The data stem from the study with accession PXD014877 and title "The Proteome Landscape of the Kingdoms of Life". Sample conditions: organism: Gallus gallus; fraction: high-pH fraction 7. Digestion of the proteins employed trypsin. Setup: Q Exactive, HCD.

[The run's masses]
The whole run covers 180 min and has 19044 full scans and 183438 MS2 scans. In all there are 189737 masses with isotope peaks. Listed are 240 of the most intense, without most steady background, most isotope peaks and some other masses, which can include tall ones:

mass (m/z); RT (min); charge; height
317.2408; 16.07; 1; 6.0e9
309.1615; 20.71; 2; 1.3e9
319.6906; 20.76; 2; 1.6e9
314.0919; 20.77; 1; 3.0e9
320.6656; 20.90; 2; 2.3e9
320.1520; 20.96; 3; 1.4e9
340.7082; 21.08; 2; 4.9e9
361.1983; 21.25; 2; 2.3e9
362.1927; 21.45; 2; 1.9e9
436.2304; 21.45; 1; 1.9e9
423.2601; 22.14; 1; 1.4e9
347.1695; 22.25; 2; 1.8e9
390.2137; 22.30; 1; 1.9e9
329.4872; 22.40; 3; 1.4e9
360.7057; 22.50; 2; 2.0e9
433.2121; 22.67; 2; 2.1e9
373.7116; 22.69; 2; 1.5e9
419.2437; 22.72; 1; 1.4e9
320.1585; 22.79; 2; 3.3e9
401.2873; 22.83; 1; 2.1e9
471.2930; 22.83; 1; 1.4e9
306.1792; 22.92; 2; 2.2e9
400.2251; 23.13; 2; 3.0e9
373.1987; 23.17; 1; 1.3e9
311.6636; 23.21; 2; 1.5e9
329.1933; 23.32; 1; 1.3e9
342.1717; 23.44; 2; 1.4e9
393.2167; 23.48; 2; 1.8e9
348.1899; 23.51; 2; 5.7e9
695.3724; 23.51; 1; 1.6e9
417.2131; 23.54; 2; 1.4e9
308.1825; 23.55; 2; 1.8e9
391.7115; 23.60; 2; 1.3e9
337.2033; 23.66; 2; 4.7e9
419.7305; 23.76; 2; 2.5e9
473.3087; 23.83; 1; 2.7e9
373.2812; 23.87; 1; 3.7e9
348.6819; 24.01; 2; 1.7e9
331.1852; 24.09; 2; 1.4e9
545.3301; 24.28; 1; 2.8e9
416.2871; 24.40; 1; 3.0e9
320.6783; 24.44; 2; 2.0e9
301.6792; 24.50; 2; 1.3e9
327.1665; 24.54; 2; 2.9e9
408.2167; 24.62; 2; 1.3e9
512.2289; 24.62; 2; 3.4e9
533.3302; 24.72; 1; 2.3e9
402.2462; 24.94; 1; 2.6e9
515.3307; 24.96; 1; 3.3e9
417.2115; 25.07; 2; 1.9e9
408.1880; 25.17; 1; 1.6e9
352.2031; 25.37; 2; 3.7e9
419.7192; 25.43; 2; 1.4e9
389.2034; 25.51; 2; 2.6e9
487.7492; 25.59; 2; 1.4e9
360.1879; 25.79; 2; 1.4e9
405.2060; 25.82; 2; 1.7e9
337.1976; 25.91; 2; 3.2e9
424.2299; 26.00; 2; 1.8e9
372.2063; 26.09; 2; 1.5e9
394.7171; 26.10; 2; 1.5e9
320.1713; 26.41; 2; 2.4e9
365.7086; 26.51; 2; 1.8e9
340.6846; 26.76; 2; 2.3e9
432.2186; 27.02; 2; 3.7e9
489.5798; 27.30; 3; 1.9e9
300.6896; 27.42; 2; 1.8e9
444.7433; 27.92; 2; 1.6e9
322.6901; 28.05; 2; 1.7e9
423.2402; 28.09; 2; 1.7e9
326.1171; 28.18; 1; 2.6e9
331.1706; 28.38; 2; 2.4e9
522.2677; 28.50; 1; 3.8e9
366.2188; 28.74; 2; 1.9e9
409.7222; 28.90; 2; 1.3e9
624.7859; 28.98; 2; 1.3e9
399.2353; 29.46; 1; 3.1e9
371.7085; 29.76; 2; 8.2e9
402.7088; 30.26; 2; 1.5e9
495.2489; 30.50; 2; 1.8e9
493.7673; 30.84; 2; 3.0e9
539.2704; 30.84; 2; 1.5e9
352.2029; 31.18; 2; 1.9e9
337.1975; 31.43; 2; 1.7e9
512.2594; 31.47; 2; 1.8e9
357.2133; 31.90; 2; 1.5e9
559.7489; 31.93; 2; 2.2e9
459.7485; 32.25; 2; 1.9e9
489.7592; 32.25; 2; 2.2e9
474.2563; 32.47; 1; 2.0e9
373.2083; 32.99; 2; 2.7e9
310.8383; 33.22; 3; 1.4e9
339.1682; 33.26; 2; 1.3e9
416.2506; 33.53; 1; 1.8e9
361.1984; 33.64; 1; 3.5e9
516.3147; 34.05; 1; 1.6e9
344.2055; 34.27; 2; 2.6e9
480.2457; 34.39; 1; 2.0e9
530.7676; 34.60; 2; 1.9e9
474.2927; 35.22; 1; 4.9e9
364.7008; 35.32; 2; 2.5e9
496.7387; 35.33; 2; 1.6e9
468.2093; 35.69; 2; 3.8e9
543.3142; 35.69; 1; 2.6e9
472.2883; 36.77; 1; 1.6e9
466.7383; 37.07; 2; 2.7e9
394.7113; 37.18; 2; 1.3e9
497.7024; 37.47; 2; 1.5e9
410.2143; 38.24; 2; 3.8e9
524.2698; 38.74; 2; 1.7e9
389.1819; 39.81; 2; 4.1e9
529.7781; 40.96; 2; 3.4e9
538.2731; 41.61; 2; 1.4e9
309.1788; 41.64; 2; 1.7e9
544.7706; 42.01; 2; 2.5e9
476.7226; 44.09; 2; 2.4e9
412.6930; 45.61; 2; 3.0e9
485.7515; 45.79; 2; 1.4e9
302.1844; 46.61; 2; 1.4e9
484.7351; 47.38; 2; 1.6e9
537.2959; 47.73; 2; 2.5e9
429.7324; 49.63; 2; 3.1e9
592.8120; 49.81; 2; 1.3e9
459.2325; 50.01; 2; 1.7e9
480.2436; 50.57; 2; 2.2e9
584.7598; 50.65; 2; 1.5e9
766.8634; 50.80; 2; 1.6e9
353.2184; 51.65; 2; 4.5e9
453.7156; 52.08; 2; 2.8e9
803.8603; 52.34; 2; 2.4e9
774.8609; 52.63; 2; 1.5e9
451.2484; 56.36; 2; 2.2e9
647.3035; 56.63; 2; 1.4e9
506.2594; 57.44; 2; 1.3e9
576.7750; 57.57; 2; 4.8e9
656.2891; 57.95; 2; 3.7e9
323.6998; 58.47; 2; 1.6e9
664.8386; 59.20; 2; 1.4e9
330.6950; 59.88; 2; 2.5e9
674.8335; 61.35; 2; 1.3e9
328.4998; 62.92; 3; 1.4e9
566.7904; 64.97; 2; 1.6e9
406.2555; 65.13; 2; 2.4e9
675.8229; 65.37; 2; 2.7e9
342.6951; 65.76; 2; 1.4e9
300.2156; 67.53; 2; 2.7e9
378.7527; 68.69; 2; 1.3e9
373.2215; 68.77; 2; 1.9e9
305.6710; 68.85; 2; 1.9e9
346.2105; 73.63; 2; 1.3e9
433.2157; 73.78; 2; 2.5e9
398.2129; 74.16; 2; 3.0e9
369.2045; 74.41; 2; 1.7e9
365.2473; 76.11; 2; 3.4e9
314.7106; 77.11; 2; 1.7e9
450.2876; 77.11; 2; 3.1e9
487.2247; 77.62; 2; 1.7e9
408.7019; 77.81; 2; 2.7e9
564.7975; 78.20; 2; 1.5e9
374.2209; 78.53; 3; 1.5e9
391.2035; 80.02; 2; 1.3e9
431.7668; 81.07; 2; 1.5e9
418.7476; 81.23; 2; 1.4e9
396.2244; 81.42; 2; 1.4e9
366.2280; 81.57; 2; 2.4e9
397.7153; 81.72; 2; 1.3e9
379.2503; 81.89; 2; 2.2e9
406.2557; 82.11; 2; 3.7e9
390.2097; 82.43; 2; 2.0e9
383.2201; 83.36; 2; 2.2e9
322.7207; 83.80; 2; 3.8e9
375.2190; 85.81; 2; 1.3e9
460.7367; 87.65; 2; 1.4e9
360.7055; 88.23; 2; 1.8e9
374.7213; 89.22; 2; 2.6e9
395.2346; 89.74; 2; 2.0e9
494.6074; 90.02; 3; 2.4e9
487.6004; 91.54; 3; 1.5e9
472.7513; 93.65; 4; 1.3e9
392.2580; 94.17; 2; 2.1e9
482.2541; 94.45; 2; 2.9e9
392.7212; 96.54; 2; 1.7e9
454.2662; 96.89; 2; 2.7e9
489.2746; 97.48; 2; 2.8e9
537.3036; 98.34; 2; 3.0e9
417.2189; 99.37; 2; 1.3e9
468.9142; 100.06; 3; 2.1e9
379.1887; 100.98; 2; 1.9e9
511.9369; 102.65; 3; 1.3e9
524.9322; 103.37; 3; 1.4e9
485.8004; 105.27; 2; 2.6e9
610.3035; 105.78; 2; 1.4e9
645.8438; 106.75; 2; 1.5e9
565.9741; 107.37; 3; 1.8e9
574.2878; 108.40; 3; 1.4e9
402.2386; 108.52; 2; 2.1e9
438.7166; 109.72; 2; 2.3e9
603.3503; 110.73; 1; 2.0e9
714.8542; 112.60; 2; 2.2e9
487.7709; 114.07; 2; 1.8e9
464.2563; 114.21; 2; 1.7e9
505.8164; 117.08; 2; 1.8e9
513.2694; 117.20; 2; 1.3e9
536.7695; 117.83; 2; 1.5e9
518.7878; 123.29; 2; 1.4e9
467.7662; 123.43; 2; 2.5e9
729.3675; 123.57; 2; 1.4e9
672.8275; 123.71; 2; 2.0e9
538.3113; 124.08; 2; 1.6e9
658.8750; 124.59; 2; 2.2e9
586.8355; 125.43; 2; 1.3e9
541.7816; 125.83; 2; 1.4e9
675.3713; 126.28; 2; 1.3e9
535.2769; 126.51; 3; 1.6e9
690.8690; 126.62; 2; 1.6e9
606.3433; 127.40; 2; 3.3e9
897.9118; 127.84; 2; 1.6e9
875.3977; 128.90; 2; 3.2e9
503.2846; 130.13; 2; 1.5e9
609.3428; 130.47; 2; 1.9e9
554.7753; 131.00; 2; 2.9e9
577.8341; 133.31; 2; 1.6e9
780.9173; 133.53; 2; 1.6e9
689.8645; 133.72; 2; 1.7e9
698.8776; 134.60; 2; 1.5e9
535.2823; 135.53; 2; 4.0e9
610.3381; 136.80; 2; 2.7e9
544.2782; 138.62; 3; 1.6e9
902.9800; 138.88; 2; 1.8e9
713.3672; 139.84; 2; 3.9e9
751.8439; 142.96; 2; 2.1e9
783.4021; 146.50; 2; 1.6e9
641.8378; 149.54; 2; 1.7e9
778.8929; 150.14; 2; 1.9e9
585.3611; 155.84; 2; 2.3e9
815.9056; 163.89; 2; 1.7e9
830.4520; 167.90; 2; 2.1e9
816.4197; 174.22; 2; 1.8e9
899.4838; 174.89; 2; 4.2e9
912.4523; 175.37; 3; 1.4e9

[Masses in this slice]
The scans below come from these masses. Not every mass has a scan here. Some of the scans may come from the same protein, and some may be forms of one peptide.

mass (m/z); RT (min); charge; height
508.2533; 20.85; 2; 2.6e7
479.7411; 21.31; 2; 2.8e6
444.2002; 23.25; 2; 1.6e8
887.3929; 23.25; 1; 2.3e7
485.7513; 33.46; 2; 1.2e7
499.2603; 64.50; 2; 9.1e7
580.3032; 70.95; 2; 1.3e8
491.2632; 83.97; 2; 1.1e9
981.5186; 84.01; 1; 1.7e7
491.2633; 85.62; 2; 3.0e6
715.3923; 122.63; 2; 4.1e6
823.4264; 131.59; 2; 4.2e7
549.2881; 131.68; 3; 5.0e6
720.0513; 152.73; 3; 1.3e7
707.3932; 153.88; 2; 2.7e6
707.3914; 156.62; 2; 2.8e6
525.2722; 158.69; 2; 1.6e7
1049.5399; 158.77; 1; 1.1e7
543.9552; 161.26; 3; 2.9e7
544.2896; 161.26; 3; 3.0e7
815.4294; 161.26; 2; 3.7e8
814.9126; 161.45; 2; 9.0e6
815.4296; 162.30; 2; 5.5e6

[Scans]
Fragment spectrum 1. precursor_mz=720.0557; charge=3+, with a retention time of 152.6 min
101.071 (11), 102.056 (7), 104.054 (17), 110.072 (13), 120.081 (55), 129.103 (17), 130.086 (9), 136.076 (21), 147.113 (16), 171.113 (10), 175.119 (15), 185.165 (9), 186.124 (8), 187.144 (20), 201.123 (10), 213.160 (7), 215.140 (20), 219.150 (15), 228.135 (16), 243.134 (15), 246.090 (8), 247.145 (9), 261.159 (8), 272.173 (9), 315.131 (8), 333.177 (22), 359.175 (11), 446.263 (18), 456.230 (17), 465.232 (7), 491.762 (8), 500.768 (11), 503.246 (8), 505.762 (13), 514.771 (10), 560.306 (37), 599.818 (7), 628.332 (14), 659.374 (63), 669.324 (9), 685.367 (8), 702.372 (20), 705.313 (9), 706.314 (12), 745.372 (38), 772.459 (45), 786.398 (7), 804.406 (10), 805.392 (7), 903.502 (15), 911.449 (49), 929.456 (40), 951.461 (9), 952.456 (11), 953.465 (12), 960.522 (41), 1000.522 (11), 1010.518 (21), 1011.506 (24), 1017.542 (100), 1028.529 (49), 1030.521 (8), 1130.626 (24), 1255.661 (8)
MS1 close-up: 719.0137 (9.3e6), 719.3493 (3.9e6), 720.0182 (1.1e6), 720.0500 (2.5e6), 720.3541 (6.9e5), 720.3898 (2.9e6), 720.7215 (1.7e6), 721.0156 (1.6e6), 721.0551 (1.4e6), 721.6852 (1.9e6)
Marked peaks: [(102.056, "E immonium"), (104.054, "M immonium"), (129.103, "y1-18"), (130.086, "y1-17"), (147.113, "y1"), (171.113, "internal LG"), (185.165, "internal VL-28"), (213.160, "internal VL"), (215.140, "a2"), (228.135, "internal NI"), (243.134, "b2"), (246.090, "internal GGM"), (333.177, "y3"), (359.175, "internal LGGM"), (446.263, "y4"), (456.230, "b8-18^2"), (465.232, "b8^2"), (503.246, "internal TK[Carbamidomethyl]TD"), (505.762, "b9-18^2"), (514.771, "b9^2"), (560.306, "y5"), (599.818, "b11^2"), (628.332, "b12^2"), (659.374, "y6"), (745.372, "b6"), (772.459, "y7"), (903.502, "y8"), (911.449, "b8-18"), (929.456, "b8"), (960.522, "y9"), (1000.522, "y10-17"), (1010.518, "b9-18"), (1011.506, "b9-17"), (1017.542, "y10"), (1028.529, "b9"), (1130.626, "y11"), (1255.661, "b12")]
Best match: LETK[Carbamidomethyl]TDPSVLGGMIVNIGEK 65%
From: ATP synthase peripheral stalk subunit OSCP, mitochondrial (ATP5O, A0A8V0Y9X9), if the peptide is right

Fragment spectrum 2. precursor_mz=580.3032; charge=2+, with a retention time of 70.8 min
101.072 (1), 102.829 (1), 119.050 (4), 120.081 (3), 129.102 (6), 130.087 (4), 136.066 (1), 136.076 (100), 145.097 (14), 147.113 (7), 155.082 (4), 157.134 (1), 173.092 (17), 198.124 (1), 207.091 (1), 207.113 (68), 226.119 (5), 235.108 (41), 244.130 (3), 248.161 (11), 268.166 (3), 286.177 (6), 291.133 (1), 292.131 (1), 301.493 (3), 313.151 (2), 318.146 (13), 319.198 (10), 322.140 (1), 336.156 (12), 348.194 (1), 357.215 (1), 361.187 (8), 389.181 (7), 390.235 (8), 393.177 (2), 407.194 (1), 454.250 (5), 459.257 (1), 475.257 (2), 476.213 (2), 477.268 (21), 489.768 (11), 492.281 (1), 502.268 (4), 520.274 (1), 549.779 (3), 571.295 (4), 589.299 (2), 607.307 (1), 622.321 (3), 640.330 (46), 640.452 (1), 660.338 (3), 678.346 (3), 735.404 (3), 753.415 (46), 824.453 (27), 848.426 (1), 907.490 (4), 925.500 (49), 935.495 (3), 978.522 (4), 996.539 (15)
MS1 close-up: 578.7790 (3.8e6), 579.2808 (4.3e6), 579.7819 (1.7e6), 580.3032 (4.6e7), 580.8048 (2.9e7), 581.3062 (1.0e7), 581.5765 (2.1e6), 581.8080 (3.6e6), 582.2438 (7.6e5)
Marked peaks: [(129.102, "y1-18"), (130.087, "y1-17"), (136.076, "Y immonium"), (145.097, "internal AT-28"), (147.113, "y1"), (155.082, "internal AT-18"), (173.092, "internal AT"), (207.113, "a2"), (226.119, "internal ATA-18"), (235.108, "b2"), (244.130, "internal ATA"), (248.161, "y2"), (268.166, "internal TAL-18"), (286.177, "internal TAL"), (318.146, "b3-18"), (319.198, "y3"), (322.140, "internal YSA"), (336.156, "b3"), (348.194, "internal ALY"), (357.215, "internal ATAL"), (389.181, "b4-18"), (390.235, "y4"), (393.177, "internal YSAA"), (407.194, "b4"), (454.250, "y9-18^2"), (459.257, "y5-18"), (477.268, "y5"), (489.768, "y10-18^2"), (492.281, "a5"), (502.268, "b5-18"), (520.274, "b5"), (571.295, "parent-18^2"), (622.321, "y6-18"), (640.330, "y6"), (735.404, "y7-18"), (753.415, "y7"), (824.453, "y8"), (907.490, "y9-18"), (925.500, "y9"), (978.522, "y10-18"), (996.539, "y10")]
Best match: YATALYSAATK 99%
From: ATP synthase peripheral stalk subunit OSCP, mitochondrial (ATP5O, A0A8V0Y9X9)

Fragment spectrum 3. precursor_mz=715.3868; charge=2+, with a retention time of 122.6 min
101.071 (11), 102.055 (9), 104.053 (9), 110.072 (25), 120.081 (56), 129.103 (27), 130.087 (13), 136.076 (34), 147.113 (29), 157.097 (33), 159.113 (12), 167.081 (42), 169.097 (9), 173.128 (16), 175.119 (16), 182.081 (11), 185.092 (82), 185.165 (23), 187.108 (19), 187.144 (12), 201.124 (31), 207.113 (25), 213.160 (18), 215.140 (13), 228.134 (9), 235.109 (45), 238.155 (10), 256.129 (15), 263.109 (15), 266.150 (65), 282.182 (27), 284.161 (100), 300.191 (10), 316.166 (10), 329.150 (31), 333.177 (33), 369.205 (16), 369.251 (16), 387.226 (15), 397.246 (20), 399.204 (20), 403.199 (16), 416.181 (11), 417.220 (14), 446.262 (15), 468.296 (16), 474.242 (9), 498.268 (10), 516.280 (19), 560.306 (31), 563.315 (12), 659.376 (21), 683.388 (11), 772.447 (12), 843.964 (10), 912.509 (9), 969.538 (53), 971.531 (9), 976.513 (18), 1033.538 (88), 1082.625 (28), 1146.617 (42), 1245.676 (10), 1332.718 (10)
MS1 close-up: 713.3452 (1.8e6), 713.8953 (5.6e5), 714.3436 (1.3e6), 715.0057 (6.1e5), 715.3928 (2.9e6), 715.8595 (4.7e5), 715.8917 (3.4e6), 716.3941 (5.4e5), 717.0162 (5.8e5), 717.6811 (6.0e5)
Marked peaks: [(102.055, "E immonium"), (104.053, "M immonium"), (129.103, "y1-18"), (130.087, "y1-17"), (147.113, "y1"), (157.097, "a2"), (159.113, "internal SV-28"), (167.081, "b2-18"), (169.097, "internal SV-18"), (185.092, "b2"), (185.165, "internal VL-28"), (187.108, "internal SV"), (213.160, "internal VL"), (228.134, "internal NI"), (266.150, "b3-18"), (282.182, "internal SVL-18"), (284.161, "b3"), (300.191, "internal SVL"), (333.177, "y3"), (369.251, "a4"), (397.246, "b4"), (446.262, "y4"), (474.242, "internal M[Oxidation]IVN"), (560.306, "y5"), (659.376, "y6"), (683.388, "parent-64^2"), (772.447, "y7"), (969.538, "y10-64"), (976.513, "y9"), (1033.538, "y10"), (1082.625, "y11-64"), (1146.617, "y11"), (1245.676, "y12"), (1332.718, "y13")]
Best match: PSVLGGM[Oxidation]IVNIGEK 99%
From: ATP synthase peripheral stalk subunit OSCP, mitochondrial (ATP5O, A0A8V0Y9X9)

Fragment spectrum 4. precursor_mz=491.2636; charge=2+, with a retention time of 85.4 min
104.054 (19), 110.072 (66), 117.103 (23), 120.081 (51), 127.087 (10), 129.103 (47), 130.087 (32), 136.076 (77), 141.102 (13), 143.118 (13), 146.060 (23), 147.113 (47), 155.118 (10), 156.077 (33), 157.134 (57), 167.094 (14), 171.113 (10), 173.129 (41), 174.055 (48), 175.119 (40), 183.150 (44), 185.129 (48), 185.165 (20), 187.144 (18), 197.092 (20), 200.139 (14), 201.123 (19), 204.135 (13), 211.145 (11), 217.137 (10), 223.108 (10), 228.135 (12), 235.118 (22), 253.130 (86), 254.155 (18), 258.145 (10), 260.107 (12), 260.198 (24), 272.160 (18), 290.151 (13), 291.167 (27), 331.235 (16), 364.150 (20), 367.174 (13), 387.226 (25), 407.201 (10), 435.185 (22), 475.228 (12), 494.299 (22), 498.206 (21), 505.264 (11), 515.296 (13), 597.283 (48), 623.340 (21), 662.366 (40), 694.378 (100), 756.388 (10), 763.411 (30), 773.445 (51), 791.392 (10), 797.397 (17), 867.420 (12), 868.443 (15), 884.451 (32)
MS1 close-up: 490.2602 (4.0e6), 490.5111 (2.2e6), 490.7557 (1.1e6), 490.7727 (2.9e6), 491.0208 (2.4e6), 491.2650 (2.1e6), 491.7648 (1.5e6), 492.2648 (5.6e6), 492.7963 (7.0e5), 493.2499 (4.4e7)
Marked peaks: [(104.054, "M immonium"), (110.072, "H immonium"), (156.077, "y1"), (157.134, "a2"), (185.129, "b2"), (235.118, "y2-18"), (253.130, "y2"), (272.160, "b3"), (367.174, "y3"), (597.283, "y5"), (797.397, "y7"), (868.443, "y8")]
Best match: LASIVMNPH 99%
From: ATP synthase peripheral stalk subunit OSCP, mitochondrial (ATP5O, A0A8V0Y9X9)

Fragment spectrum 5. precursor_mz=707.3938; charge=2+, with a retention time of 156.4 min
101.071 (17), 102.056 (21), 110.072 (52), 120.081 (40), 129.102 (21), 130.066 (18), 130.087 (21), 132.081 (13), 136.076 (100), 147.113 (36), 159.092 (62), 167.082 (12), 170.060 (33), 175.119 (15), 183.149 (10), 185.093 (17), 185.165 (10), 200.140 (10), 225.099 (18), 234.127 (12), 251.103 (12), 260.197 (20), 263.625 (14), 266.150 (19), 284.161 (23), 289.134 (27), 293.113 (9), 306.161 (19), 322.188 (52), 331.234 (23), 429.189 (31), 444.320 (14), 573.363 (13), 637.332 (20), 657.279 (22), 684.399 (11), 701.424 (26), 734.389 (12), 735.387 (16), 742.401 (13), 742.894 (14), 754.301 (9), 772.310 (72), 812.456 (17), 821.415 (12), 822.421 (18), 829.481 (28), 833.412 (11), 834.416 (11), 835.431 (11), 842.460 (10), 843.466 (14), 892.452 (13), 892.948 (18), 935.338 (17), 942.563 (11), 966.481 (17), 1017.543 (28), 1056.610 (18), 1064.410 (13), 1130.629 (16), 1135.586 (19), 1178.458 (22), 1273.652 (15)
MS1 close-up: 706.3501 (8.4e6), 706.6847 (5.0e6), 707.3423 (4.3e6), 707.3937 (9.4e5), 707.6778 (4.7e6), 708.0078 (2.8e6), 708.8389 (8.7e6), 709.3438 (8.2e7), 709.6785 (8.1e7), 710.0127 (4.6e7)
Compared with scan 3, this peptide measures about 15.99 Da lighter. The peaks in common include scan 3's b2, b3 and y1. Shifted by that mass: scan 3's y10 to 1017.543, y11 to 1130.629.
Marked peaks: [(102.056, "E immonium"), (129.102, "y1-18"), (130.087, "y1-17"), (147.113, "y1"), (167.082, "b2-18"), (185.093, "b2"), (266.150, "b3-18"), (284.161, "b3"), (1017.543, "y10"), (1130.629, "y11")]
Best match: PSVLGGMIVNIGEK 70%
From: ATP synthase peripheral stalk subunit OSCP, mitochondrial (ATP5O, A0A8V0Y9X9), if the peptide is right

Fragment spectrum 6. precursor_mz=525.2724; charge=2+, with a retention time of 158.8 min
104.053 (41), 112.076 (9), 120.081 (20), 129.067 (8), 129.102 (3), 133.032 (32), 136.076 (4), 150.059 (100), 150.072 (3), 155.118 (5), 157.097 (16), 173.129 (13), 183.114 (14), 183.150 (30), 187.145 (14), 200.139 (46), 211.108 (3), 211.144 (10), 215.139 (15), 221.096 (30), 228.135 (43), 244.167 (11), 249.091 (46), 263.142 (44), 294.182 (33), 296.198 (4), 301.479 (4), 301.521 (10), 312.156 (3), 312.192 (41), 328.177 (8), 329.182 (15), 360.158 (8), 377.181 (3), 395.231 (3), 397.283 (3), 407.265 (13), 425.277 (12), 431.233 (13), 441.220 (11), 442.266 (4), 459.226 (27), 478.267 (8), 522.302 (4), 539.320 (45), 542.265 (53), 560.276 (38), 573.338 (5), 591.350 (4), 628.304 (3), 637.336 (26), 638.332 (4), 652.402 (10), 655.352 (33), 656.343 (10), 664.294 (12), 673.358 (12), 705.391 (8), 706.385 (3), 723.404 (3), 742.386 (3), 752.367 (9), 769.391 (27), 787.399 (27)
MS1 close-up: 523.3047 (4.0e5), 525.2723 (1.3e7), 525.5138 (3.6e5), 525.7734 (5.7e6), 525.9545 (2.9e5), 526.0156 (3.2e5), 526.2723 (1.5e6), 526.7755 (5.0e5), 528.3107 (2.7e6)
Marked peaks: [(104.053, "M immonium"), (150.059, "y1"), (183.150, "internal PI-28"), (187.145, "internal IT-28"), (200.139, "internal IN-28"), (211.144, "internal PI"), (215.139, "internal IT"), (221.096, "a2"), (228.135, "internal IN"), (249.091, "b2"), (263.142, "y2"), (294.182, "internal TPI-18"), (312.192, "internal TPI"), (329.182, "internal TIN"), (360.158, "y3-17"), (377.181, "y3"), (395.231, "b4-64"), (425.277, "internal PITI"), (431.233, "a4"), (441.220, "b4-18"), (442.266, "internal ITIN"), (459.226, "b4"), (539.320, "internal PITIN"), (542.265, "b5-18"), (560.276, "b5"), (652.402, "internal PITINL"), (655.352, "b6-18"), (673.358, "b6"), (723.404, "b7-64"), (769.391, "b7-18"), (787.399, "b7")]
Best match: M[Oxidation]TPITINLM 99%
From: ATP synthase peripheral stalk subunit OSCP, mitochondrial (ATP5O, A0A8V0Y9X9)

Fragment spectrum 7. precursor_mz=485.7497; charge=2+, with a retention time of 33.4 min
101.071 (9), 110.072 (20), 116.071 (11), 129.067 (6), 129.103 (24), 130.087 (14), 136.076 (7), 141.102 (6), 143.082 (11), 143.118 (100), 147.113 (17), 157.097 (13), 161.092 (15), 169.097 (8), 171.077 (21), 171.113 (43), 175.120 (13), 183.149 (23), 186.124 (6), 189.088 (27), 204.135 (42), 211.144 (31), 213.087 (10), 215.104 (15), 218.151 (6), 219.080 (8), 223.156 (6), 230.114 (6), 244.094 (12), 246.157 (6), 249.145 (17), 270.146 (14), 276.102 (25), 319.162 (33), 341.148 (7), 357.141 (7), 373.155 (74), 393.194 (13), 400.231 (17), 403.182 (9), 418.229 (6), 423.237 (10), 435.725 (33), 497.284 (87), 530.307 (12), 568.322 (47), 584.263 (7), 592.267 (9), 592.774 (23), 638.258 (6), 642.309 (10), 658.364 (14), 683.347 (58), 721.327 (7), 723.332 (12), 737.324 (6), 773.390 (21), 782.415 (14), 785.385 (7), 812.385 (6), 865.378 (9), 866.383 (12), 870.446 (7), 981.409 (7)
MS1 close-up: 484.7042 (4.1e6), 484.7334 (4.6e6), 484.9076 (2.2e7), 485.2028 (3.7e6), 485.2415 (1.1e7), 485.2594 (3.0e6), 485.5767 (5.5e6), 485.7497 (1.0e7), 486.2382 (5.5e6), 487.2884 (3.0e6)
Marked peaks: none made
Best match: none found

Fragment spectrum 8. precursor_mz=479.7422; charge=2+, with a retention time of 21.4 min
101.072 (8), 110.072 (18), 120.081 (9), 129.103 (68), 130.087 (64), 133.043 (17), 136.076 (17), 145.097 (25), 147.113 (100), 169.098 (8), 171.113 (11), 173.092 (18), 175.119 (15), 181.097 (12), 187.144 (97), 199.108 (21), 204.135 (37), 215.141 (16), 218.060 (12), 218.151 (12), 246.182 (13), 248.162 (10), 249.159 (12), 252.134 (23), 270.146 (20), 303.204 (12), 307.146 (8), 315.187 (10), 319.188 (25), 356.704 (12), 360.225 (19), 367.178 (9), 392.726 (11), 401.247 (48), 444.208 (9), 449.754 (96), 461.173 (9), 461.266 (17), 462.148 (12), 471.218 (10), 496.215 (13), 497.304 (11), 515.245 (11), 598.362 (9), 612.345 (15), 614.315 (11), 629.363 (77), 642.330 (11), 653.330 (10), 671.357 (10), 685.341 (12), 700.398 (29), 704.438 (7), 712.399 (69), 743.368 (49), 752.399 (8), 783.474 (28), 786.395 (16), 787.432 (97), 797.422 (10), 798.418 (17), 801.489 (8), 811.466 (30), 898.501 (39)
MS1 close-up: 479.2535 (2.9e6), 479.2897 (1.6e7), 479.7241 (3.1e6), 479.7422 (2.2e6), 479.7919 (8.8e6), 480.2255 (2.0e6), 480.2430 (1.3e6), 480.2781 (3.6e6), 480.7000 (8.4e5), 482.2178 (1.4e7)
Marked peaks: [(110.072, "H immonium"), (129.103, "y1-18"), (130.087, "y1-17"), (133.043, "C(cam) immonium"), (145.097, "a2"), (147.113, "y1"), (173.092, "b2"), (307.146, "y2"), (444.208, "y3"), (515.245, "y4"), (614.315, "y5"), (685.341, "y6"), (786.395, "y7")]
Best match: TATAVAHC[Carbamidomethyl]K 99%
From: Small ribosomal subunit protein uS9 (RPS16, P62249, Homo sapiens) (or a close relative)

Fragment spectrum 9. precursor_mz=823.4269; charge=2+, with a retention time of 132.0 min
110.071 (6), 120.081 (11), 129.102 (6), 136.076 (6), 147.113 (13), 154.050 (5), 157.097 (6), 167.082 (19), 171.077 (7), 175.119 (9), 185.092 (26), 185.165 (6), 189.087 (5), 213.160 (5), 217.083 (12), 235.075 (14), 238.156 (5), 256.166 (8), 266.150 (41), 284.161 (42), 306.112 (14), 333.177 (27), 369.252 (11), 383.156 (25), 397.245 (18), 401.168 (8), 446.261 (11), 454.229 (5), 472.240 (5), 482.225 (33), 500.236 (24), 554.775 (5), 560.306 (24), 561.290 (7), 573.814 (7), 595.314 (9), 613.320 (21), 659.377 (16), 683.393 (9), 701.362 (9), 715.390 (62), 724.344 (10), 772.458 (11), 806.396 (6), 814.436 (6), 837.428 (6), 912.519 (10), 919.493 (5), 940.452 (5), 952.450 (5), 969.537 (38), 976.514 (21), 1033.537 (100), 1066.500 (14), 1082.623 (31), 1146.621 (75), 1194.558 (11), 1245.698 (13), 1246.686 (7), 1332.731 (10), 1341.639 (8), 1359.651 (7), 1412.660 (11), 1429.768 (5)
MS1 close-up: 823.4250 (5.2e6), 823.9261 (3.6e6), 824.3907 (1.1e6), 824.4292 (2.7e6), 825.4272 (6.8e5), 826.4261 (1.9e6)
Compared with scan 3, this peptide measures about 216.08 Da heavier. The peaks in common include that scan's y5, y6, y7, y9, y10, y11, y12 and y13. Moved by the same mass: scan 3's b2 to 401.168 (b4 here), b3 to 500.236 (b5 here), b4 to 613.320 (b6 here).
Marked peaks: [(129.102, "y1-18"), (147.113, "y1"), (157.097, "internal PS-28"), (167.082, "internal PS-18"), (185.092, "internal PS"), (185.165, "internal VL-28"), (189.087, "a2"), (213.160, "internal VL"), (217.083, "b2"), (266.150, "internal PSV-18"), (284.161, "internal PSV"), (333.177, "y3"), (383.156, "b4-18"), (397.245, "internal PSVL"), (401.168, "b4"), (446.261, "y4"), (472.240, "a5"), (482.225, "b5-18"), (500.236, "b5"), (560.306, "y5"), (573.814, "y11^2"), (595.314, "b6-18"), (613.320, "b6"), (659.377, "y6"), (683.393, "y14-64^2"), (715.390, "y14^2"), (772.458, "y7"), (912.519, "y9-64"), (919.493, "y8"), (969.537, "y10-64"), (976.514, "y9"), (1033.537, "y10"), (1082.623, "y11-64"), (1146.621, "y11"), (1245.698, "y12"), (1332.731, "y13"), (1429.768, "y14")]
Best match: TDPSVLGGM[Oxidation]IVNIGEK 99%
From: ATP synthase peripheral stalk subunit OSCP, mitochondrial (ATP5O, A0A8V0Y9X9)

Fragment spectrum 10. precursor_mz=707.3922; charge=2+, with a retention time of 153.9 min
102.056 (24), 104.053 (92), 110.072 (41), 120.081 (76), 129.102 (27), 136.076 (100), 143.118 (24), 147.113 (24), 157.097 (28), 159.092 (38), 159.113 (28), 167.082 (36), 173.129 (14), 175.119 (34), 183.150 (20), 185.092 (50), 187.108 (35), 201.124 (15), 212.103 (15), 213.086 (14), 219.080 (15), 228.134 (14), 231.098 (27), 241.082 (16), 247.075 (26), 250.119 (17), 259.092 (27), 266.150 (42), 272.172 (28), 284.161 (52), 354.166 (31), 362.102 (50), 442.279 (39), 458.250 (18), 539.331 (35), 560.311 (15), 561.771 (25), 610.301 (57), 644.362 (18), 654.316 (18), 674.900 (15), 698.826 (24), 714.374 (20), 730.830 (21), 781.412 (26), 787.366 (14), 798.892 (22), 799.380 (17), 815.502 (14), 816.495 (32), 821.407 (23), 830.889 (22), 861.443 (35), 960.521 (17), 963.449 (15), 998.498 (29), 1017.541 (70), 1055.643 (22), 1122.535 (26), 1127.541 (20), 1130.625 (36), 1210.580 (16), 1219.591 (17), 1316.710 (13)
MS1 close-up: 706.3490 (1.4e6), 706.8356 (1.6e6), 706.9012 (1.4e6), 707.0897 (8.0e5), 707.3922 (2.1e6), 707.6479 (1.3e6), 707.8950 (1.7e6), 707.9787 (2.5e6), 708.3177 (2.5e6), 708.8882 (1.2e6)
Compared with scan 3, the neutral mass is about 15.99 Da lighter. The peaks in common include scan 3's b2, b3 and y1. Moved by the same mass: scan 3's y9 to 960.521, y10 to 1017.541, y11 to 1130.625.
Marked peaks: [(102.056, "E immonium"), (104.053, "M immonium"), (129.102, "y1-18"), (147.113, "y1"), (157.097, "a2"), (167.082, "b2-18"), (185.092, "b2"), (228.134, "internal LGG"), (266.150, "b3-18"), (284.161, "b3"), (960.521, "y9"), (1017.541, "y10"), (1130.625, "y11")]
Best match: PSVLGGMIVNIGEK 99%
From: ATP synthase peripheral stalk subunit OSCP, mitochondrial (ATP5O, A0A8V0Y9X9)

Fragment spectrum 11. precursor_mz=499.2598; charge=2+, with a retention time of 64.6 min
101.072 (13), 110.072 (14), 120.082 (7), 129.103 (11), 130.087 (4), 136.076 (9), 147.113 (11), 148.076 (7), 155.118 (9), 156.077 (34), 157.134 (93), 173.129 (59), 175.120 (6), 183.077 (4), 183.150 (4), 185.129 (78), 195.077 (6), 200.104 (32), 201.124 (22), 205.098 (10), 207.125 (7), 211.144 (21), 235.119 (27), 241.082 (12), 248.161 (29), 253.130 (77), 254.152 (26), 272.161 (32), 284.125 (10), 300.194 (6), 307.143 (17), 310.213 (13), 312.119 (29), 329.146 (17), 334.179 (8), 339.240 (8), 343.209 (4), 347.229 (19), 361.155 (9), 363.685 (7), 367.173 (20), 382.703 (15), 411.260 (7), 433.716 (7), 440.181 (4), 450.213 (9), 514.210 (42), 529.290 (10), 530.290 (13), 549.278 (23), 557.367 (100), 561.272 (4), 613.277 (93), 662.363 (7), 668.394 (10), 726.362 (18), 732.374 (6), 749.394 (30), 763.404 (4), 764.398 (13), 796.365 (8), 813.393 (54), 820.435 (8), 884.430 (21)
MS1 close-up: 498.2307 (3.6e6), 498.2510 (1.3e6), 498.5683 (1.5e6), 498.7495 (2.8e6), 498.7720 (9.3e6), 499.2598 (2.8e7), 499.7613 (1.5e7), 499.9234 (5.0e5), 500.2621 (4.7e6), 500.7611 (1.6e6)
Against scan 4, the neutral mass is about 15.99 Da heavier. Shared peaks include scan 4's b2, b3, y1, y2 and y3. Moved by the same mass: scan 4's y5 to 613.277, y7 to 813.393, y8 to 884.430.
Marked peaks: [(110.072, "H immonium"), (156.077, "y1"), (157.134, "a2"), (173.129, "internal SI-28"), (185.129, "b2"), (201.124, "internal SI"), (235.119, "y2-18"), (253.130, "y2"), (254.152, "b3-18"), (272.161, "b3"), (300.194, "internal SIV"), (307.143, "y5^2"), (361.155, "internal VM[Oxidation]N"), (363.685, "y6^2"), (367.173, "y3"), (433.716, "y8-18^2"), (450.213, "y4-64"), (514.210, "y4"), (549.278, "y5-64"), (613.277, "y5"), (662.363, "y6-64"), (726.362, "y6"), (749.394, "y7-64"), (796.365, "y7-17"), (813.393, "y7"), (820.435, "y8-64"), (884.430, "y8")]
Best match: LASIVM[Oxidation]NPH 99%
From: ATP synthase peripheral stalk subunit OSCP, mitochondrial (ATP5O, A0A8V0Y9X9)

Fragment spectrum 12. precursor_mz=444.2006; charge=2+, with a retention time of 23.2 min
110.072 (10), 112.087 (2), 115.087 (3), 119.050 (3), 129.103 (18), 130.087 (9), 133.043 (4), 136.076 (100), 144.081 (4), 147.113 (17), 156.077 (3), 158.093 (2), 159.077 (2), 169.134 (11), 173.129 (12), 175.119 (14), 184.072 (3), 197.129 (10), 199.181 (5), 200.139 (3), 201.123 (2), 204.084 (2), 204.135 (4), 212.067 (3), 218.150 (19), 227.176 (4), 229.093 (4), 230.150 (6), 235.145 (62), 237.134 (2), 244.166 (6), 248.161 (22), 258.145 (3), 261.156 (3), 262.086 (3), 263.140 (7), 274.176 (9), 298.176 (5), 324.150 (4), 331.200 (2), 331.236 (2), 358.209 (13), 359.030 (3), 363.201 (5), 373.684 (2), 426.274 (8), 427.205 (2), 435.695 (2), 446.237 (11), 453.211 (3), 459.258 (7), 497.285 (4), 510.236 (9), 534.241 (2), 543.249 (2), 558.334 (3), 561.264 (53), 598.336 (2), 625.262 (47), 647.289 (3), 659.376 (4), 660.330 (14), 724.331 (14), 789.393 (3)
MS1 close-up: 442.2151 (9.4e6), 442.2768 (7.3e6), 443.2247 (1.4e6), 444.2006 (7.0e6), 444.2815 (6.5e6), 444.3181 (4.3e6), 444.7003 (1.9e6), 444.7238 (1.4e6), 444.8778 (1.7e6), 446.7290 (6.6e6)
Marked peaks: [(112.087, "R-17 immonium"), (136.076, "Y immonium"), (158.093, "y1-17"), (175.119, "y1"), (235.145, "a2"), (263.140, "b2"), (363.201, "y3"), (446.237, "y4-64"), (510.236, "y4"), (561.264, "y5-64"), (625.262, "y5"), (660.330, "y6-64"), (724.331, "y6")]
Best match: YVDM[Oxidation]STR 99%
From: ATP synthase peripheral stalk subunit OSCP, mitochondrial (ATP5O, A0A8V0Y9X9)

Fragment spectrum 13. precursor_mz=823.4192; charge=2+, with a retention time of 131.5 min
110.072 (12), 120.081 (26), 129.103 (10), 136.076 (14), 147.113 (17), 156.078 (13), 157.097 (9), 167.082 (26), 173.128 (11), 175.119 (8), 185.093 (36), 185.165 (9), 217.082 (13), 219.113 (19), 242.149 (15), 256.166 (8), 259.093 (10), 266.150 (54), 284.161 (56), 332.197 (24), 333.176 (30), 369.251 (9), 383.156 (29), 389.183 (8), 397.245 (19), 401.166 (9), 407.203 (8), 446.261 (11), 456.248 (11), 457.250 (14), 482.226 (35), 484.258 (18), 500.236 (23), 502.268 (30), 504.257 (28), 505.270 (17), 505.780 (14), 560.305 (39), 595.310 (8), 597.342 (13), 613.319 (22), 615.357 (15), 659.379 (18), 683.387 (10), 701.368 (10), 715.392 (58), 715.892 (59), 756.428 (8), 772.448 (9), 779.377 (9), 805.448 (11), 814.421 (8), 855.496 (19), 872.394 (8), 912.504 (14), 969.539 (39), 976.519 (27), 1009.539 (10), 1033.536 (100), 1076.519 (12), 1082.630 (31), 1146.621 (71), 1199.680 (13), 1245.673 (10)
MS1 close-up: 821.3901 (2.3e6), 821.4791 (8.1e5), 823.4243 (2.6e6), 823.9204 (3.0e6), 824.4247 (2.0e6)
Same precursor as scan 9. Recurring here: scan 9's y5, y6, y7, y9, y10, y11, y12 and y14^2.
Marked peaks: [(129.103, "y1-18"), (147.113, "y1"), (217.082, "b2"), (266.150, "internal PSV-18"), (284.161, "internal PSV"), (333.176, "y3"), (383.156, "b4-18"), (397.245, "internal PSVL"), (401.166, "b4"), (446.261, "y4"), (482.226, "b5-18"), (500.236, "b5"), (560.305, "y5"), (595.310, "b6-18"), (613.319, "b6"), (659.379, "y6"), (683.387, "y14-64^2"), (715.392, "y14^2"), (715.892, "y14^2 iso1"), (772.448, "y7"), (814.421, "parent-18^2"), (855.496, "y8-64"), (969.539, "y10-64"), (976.519, "y9"), (1033.536, "y10"), (1146.621, "y11"), (1245.673, "y12")]
Best match: TDPSVLGGM[Oxidation]IVNIGEK 90%
From: ATP synthase peripheral stalk subunit OSCP, mitochondrial (ATP5O, A0A8V0Y9X9)

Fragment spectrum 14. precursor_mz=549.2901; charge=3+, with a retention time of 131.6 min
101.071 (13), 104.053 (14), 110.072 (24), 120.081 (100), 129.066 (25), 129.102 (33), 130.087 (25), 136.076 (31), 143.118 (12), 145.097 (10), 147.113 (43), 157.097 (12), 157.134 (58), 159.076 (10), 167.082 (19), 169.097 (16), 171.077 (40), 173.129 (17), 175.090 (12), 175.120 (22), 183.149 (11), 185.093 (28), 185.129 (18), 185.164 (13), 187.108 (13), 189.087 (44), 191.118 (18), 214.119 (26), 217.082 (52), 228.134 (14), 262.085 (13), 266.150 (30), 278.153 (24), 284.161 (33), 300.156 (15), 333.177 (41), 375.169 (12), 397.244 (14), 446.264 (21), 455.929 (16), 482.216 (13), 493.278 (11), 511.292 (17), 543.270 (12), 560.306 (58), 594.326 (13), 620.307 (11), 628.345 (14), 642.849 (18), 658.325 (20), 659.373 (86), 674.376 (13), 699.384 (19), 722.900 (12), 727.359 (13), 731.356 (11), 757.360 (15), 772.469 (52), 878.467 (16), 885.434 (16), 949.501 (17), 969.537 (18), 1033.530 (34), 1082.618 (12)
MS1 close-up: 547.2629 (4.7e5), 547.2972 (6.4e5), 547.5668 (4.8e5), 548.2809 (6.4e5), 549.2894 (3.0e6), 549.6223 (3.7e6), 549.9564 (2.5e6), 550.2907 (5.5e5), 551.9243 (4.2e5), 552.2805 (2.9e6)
The same neutral mass as scan 9, at another charge and at about the same time. Recurring here: scan 9's b2, y1, y3, y4, y5, y6, y7 and y10.
Marked peaks: [(104.053, "M immonium"), (129.102, "y1-18"), (130.087, "y1-17"), (147.113, "y1"), (189.087, "a2"), (217.082, "b2"), (228.134, "internal LGG"), (262.085, "internal GGM[Oxidation]"), (266.150, "internal PSV-18"), (284.161, "internal PSV"), (300.156, "internal IGE"), (333.177, "y3"), (375.169, "internal LGGM[Oxidation]"), (397.244, "internal PSVL"), (446.264, "y4"), (511.292, "internal PSVLGG"), (560.306, "y5"), (659.373, "y6"), (727.359, "b8"), (772.469, "y7"), (969.537, "y10-64"), (1033.530, "y10"), (1082.618, "y11-64")]
Best match: TDPSVLGGM[Oxidation]IVNIGEK 90%
From: ATP synthase peripheral stalk subunit OSCP, mitochondrial (ATP5O, A0A8V0Y9X9)

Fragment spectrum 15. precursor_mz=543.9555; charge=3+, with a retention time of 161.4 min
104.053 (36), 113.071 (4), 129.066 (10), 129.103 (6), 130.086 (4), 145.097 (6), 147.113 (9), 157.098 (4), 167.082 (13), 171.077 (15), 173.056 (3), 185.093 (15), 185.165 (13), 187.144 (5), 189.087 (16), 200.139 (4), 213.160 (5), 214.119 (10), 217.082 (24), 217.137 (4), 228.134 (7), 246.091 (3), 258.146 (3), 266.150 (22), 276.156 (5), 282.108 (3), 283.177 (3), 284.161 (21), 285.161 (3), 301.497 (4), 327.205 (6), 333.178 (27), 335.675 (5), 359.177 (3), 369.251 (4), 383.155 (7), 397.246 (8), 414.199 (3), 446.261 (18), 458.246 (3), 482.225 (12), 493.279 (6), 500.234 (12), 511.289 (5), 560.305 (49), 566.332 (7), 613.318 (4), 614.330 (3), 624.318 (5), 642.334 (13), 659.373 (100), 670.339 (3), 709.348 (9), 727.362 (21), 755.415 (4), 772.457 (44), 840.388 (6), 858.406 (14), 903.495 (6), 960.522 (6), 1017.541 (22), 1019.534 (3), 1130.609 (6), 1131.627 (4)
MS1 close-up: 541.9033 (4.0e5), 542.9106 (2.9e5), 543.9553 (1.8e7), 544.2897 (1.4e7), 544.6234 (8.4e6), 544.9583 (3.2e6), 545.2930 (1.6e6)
Against scan 13, this peptide measures about 15.98 Da lighter. Shared peaks include scan 13's b5, b6, y1, y3, y4, y5, y6 and y7. Shifted by that mass: that scan's y9 to 960.522, y10 to 1017.541.
Marked peaks: [(104.053, "M immonium"), (129.103, "y1-18"), (130.086, "y1-17"), (147.113, "y1"), (157.098, "internal PS-28"), (167.082, "internal PS-18"), (185.093, "internal PS"), (185.165, "internal VL-28"), (189.087, "a2"), (200.139, "internal NI-28"), (213.160, "internal VL"), (214.119, "internal VN"), (217.082, "b2"), (228.134, "internal NI"), (246.091, "internal GGM"), (258.146, "y2-18"), (266.150, "internal PSV-18"), (276.156, "y2"), (284.161, "internal PSV"), (327.205, "internal IVN"), (333.178, "y3"), (359.177, "internal LGGM"), (383.155, "b4-18"), (397.246, "internal PSVL"), (414.199, "internal NIGE"), (446.261, "y4"), (458.246, "internal MIVN"), (482.225, "b5-18"), (500.234, "b5"), (511.289, "internal PSVLGG"), (560.305, "y5"), (613.318, "b6"), (659.373, "y6"), (670.339, "b7"), (709.348, "b8-18"), (727.362, "b8"), (772.457, "y7"), (840.388, "b9-18"), (858.406, "b9"), (903.495, "y8"), (960.522, "y9"), (1017.541, "y10")]
Best match: TDPSVLGGMIVNIGEK 99%
From: ATP synthase peripheral stalk subunit OSCP, mitochondrial (ATP5O, A0A8V0Y9X9)

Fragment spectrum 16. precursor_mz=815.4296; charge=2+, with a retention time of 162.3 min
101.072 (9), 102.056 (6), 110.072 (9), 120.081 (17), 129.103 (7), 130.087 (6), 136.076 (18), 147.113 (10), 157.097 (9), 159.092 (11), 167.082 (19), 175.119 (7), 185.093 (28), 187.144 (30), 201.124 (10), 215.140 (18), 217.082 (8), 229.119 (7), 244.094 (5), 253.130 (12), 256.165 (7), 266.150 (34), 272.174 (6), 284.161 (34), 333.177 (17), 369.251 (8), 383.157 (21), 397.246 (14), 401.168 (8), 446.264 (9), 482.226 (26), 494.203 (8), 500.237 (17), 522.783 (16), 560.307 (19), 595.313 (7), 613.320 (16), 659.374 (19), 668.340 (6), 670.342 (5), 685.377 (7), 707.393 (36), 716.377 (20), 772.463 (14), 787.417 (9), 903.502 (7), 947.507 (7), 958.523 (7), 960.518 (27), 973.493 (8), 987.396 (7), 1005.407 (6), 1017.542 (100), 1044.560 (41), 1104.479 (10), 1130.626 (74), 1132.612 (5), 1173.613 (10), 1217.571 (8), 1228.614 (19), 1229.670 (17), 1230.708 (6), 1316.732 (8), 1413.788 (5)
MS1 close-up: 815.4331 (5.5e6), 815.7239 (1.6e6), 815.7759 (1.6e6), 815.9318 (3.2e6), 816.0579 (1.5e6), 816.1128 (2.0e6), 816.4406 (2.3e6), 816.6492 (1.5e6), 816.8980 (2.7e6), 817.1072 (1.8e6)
The same neutral mass as scan 15, in a different charge state. Shared peaks include scan 15's y3, y4, y5, y6, y7, y8, y9 and y10.
Marked peaks: [(102.056, "E immonium"), (129.103, "y1-18"), (130.087, "y1-17"), (147.113, "y1"), (157.097, "internal PS-28"), (167.082, "internal PS-18"), (185.093, "internal PS"), (217.082, "b2"), (266.150, "internal PSV-18"), (284.161, "internal PSV"), (333.177, "y3"), (383.157, "b4-18"), (397.246, "internal PSVL"), (401.168, "b4"), (446.264, "y4"), (482.226, "b5-18"), (500.237, "b5"), (560.307, "y5"), (595.313, "b6-18"), (613.320, "b6"), (659.374, "y6"), (670.342, "b7"), (707.393, "y14^2"), (772.463, "y7"), (903.502, "y8"), (960.518, "y9"), (1017.542, "y10"), (1130.626, "y11"), (1316.732, "y13"), (1413.788, "y14")]
Best match: TDPSVLGGMIVNIGEK 99%
From: ATP synthase peripheral stalk subunit OSCP, mitochondrial (ATP5O, A0A8V0Y9X9)

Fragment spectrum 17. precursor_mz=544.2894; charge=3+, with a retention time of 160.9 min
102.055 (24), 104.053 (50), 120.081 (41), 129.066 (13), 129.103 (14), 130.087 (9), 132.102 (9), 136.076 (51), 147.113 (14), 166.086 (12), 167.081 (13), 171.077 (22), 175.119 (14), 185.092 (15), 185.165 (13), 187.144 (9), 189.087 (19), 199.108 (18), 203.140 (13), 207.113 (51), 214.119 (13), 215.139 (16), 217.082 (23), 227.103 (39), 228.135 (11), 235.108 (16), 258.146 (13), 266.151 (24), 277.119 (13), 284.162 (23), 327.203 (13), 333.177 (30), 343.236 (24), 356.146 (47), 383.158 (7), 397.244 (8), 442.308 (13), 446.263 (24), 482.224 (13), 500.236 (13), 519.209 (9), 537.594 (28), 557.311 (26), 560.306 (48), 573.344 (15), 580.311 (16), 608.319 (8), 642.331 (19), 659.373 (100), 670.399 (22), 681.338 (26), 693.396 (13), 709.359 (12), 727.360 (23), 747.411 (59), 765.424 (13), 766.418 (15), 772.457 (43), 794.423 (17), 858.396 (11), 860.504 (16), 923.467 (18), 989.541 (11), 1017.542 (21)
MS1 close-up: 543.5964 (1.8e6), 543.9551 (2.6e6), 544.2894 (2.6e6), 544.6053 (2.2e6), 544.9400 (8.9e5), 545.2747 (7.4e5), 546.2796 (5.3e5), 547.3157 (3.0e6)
Marked peaks: [(102.055, "E immonium"), (104.053, "M immonium"), (129.103, "y1-18"), (130.087, "y1-17"), (147.113, "y1"), (189.087, "a2"), (217.082, "b2"), (228.135, "internal LGG"), (258.146, "y2-18"), (266.151, "internal PSV-18"), (284.162, "internal PSV"), (327.203, "internal IVN"), (333.177, "y3"), (383.158, "b4-18"), (397.244, "internal PSVL"), (446.263, "y4"), (482.224, "b5-18"), (500.236, "b5"), (560.306, "y5"), (659.373, "y6"), (709.359, "b8-18"), (727.360, "b8"), (772.457, "y7"), (858.396, "b9"), (1017.542, "y10")]
Best match: TDPSVLGGMIVNIGEK selected as M+1 99%
From: ATP synthase peripheral stalk subunit OSCP, mitochondrial (ATP5O, A0A8V0Y9X9)

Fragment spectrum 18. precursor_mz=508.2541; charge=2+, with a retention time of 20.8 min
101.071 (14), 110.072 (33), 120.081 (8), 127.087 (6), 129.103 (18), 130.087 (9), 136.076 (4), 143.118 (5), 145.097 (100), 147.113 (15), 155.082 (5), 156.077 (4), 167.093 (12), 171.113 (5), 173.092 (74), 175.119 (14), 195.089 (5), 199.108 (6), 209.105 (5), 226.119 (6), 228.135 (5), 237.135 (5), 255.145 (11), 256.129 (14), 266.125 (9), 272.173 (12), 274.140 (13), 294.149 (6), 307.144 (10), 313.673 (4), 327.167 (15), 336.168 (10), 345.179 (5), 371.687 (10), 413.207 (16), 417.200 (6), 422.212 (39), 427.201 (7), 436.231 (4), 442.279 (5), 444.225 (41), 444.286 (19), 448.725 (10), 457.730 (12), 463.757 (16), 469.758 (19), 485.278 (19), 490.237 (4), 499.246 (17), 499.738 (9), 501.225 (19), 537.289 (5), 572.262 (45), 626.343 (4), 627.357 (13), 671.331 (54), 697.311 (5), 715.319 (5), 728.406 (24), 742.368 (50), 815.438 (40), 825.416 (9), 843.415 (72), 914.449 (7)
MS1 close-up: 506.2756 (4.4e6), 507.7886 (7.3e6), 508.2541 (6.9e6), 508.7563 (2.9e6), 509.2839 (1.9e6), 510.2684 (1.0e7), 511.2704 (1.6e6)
Against scan 8, the neutral mass is about 57.02 Da heavier. Shared peaks include scan 8's b2, y1 and y2. Moved by the same mass: scan 8's y3 to 501.225, y4 to 572.262, y5 to 671.331, y6 to 742.368, y7 to 843.415.
Marked peaks: [(110.072, "H immonium"), (129.103, "y1-18"), (130.087, "y1-17"), (143.118, "internal AV-28"), (145.097, "a2"), (147.113, "y1"), (155.082, "b2-18"), (171.113, "internal AV"), (173.092, "b2"), (256.129, "b3-18"), (266.125, "internal AH[Carbamidomethyl]"), (274.140, "b3"), (307.144, "y2"), (327.167, "b4-18"), (336.168, "y5^2"), (345.179, "b4"), (371.687, "y6^2"), (413.207, "y7-18^2"), (422.212, "y7^2"), (436.231, "internal AVAH[Carbamidomethyl]"), (448.725, "y8-18^2"), (457.730, "y8^2"), (499.246, "parent-18^2"), (499.738, "parent-17^2"), (501.225, "y3"), (572.262, "y4"), (671.331, "y5"), (742.368, "y6"), (843.415, "y7"), (914.449, "y8")]
Best match: TATAVAH[Carbamidomethyl]C[Carbamidomethyl]K 90%
From: Small ribosomal subunit protein uS9 (RPS16, P62249, Homo sapiens) (or a close relative)

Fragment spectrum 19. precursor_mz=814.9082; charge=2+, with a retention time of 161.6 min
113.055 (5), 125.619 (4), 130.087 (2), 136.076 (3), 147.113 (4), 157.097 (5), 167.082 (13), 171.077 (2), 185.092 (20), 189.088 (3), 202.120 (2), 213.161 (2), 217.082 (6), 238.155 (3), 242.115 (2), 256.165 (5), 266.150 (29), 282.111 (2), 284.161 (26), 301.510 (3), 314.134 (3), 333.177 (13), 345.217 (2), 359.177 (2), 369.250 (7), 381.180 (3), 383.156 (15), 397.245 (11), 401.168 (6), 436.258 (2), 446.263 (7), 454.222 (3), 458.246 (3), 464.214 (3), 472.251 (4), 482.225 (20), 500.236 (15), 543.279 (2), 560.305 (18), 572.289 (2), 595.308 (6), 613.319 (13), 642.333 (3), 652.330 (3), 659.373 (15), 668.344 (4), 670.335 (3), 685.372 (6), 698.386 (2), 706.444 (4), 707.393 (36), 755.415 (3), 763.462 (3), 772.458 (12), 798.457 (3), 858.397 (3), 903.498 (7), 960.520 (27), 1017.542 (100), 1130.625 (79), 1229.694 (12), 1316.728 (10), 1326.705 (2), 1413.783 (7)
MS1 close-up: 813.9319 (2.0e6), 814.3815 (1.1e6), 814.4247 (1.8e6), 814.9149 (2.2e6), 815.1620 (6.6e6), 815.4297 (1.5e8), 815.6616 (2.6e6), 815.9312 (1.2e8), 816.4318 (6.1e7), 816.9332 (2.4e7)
Marked peaks: none made
Best match: no peptide assigned

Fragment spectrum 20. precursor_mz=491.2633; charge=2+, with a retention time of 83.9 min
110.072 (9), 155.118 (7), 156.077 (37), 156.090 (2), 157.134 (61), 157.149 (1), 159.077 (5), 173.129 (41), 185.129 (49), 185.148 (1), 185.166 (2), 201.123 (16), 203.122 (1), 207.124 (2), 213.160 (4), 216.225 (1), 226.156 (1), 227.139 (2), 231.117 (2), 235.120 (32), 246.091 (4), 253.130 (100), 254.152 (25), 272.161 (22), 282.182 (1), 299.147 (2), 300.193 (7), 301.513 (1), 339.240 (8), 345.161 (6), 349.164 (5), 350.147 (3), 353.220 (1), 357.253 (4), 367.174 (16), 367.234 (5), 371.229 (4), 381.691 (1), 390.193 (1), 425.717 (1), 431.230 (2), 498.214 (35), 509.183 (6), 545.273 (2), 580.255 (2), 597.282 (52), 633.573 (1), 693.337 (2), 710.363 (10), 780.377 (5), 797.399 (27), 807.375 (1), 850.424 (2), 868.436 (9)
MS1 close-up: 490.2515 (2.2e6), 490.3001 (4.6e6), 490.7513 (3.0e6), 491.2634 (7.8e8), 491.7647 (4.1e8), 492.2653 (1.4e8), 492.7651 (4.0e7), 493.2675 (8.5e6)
Same precursor as scan 4, but 2 min earlier. Shared peaks include that scan's b2, b3, y1, y2, y3, y5, y7 and y8.
Marked peaks: [(110.072, "H immonium"), (156.077, "y1"), (157.134, "a2"), (159.077, "internal AS"), (173.129, "internal SI-28"), (185.129, "b2"), (185.166, "internal IV-28"), (201.123, "internal SI"), (203.122, "internal VM-28"), (213.160, "internal IV"), (231.117, "internal VM"), (235.120, "y2-18"), (246.091, "internal MN"), (253.130, "y2"), (254.152, "b3-18"), (272.161, "b3"), (282.182, "internal SIV-18"), (299.147, "y5^2"), (300.193, "internal SIV"), (345.161, "internal VMN"), (349.164, "y3-18"), (350.147, "y3-17"), (367.174, "y3"), (367.234, "b4-18"), (371.229, "internal ASIV"), (425.717, "y8-18^2"), (431.230, "internal SIVM"), (498.214, "y4"), (580.255, "y5-17"), (597.282, "y5"), (693.337, "y6-17"), (710.363, "y6"), (780.377, "y7-17"), (797.399, "y7"), (850.424, "y8-18"), (868.436, "y8")]
Best match: LASIVMNPH 99%
From: ATP synthase peripheral stalk subunit OSCP, mitochondrial (ATP5O, A0A8V0Y9X9)

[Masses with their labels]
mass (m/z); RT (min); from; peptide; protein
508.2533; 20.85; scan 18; TATAVAH[Carbamidomethyl]C[Carbamidomethyl]K; RPS16 (or a close relative)
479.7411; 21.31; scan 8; TATAVAHC[Carbamidomethyl]K; RPS16 (or a close relative)
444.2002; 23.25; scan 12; YVDM[Oxidation]STR; ATP5O
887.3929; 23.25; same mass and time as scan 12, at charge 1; YVDM[Oxidation]STR; ATP5O
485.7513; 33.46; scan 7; not assigned; -
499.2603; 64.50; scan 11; LASIVM[Oxidation]NPH; ATP5O
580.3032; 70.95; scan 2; YATALYSAATK; ATP5O
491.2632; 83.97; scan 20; LASIVMNPH; ATP5O
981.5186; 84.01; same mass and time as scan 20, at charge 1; LASIVMNPH; ATP5O
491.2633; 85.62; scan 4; LASIVMNPH; ATP5O
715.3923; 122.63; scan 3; PSVLGGM[Oxidation]IVNIGEK; ATP5O
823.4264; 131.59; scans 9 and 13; TDPSVLGGM[Oxidation]IVNIGEK; ATP5O
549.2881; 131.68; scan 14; TDPSVLGGM[Oxidation]IVNIGEK; ATP5O
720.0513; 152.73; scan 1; LETK[Carbamidomethyl]TDPSVLGGMIVNIGEK (uncertain); ATP5O, if the peptide is right
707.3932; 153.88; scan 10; PSVLGGMIVNIGEK; ATP5O
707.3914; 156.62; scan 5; PSVLGGMIVNIGEK (uncertain); ATP5O, if the peptide is right
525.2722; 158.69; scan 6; M[Oxidation]TPITINLM; ATP5O
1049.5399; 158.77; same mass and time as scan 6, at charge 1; M[Oxidation]TPITINLM; ATP5O
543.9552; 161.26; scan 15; TDPSVLGGMIVNIGEK; ATP5O
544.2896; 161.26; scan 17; TDPSVLGGMIVNIGEK selected as M+1; ATP5O
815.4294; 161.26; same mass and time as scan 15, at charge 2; TDPSVLGGMIVNIGEK; ATP5O
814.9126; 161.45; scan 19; not assigned; -
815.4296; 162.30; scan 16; TDPSVLGGMIVNIGEK; ATP5O

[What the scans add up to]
- Scans 2, 3, 4, 6, 9, 10, 11, 12, 13, 14, 15, 16, 17 and 20: 6 peptides of ATP synthase peripheral stalk subunit OSCP, mitochondrial (ATP5O, A0A8V0Y9X9). These scans cover residues 67-77, 100-108, 127-135 and 203-225 of its 239 residues. Scans 1 and 5 may belong here too.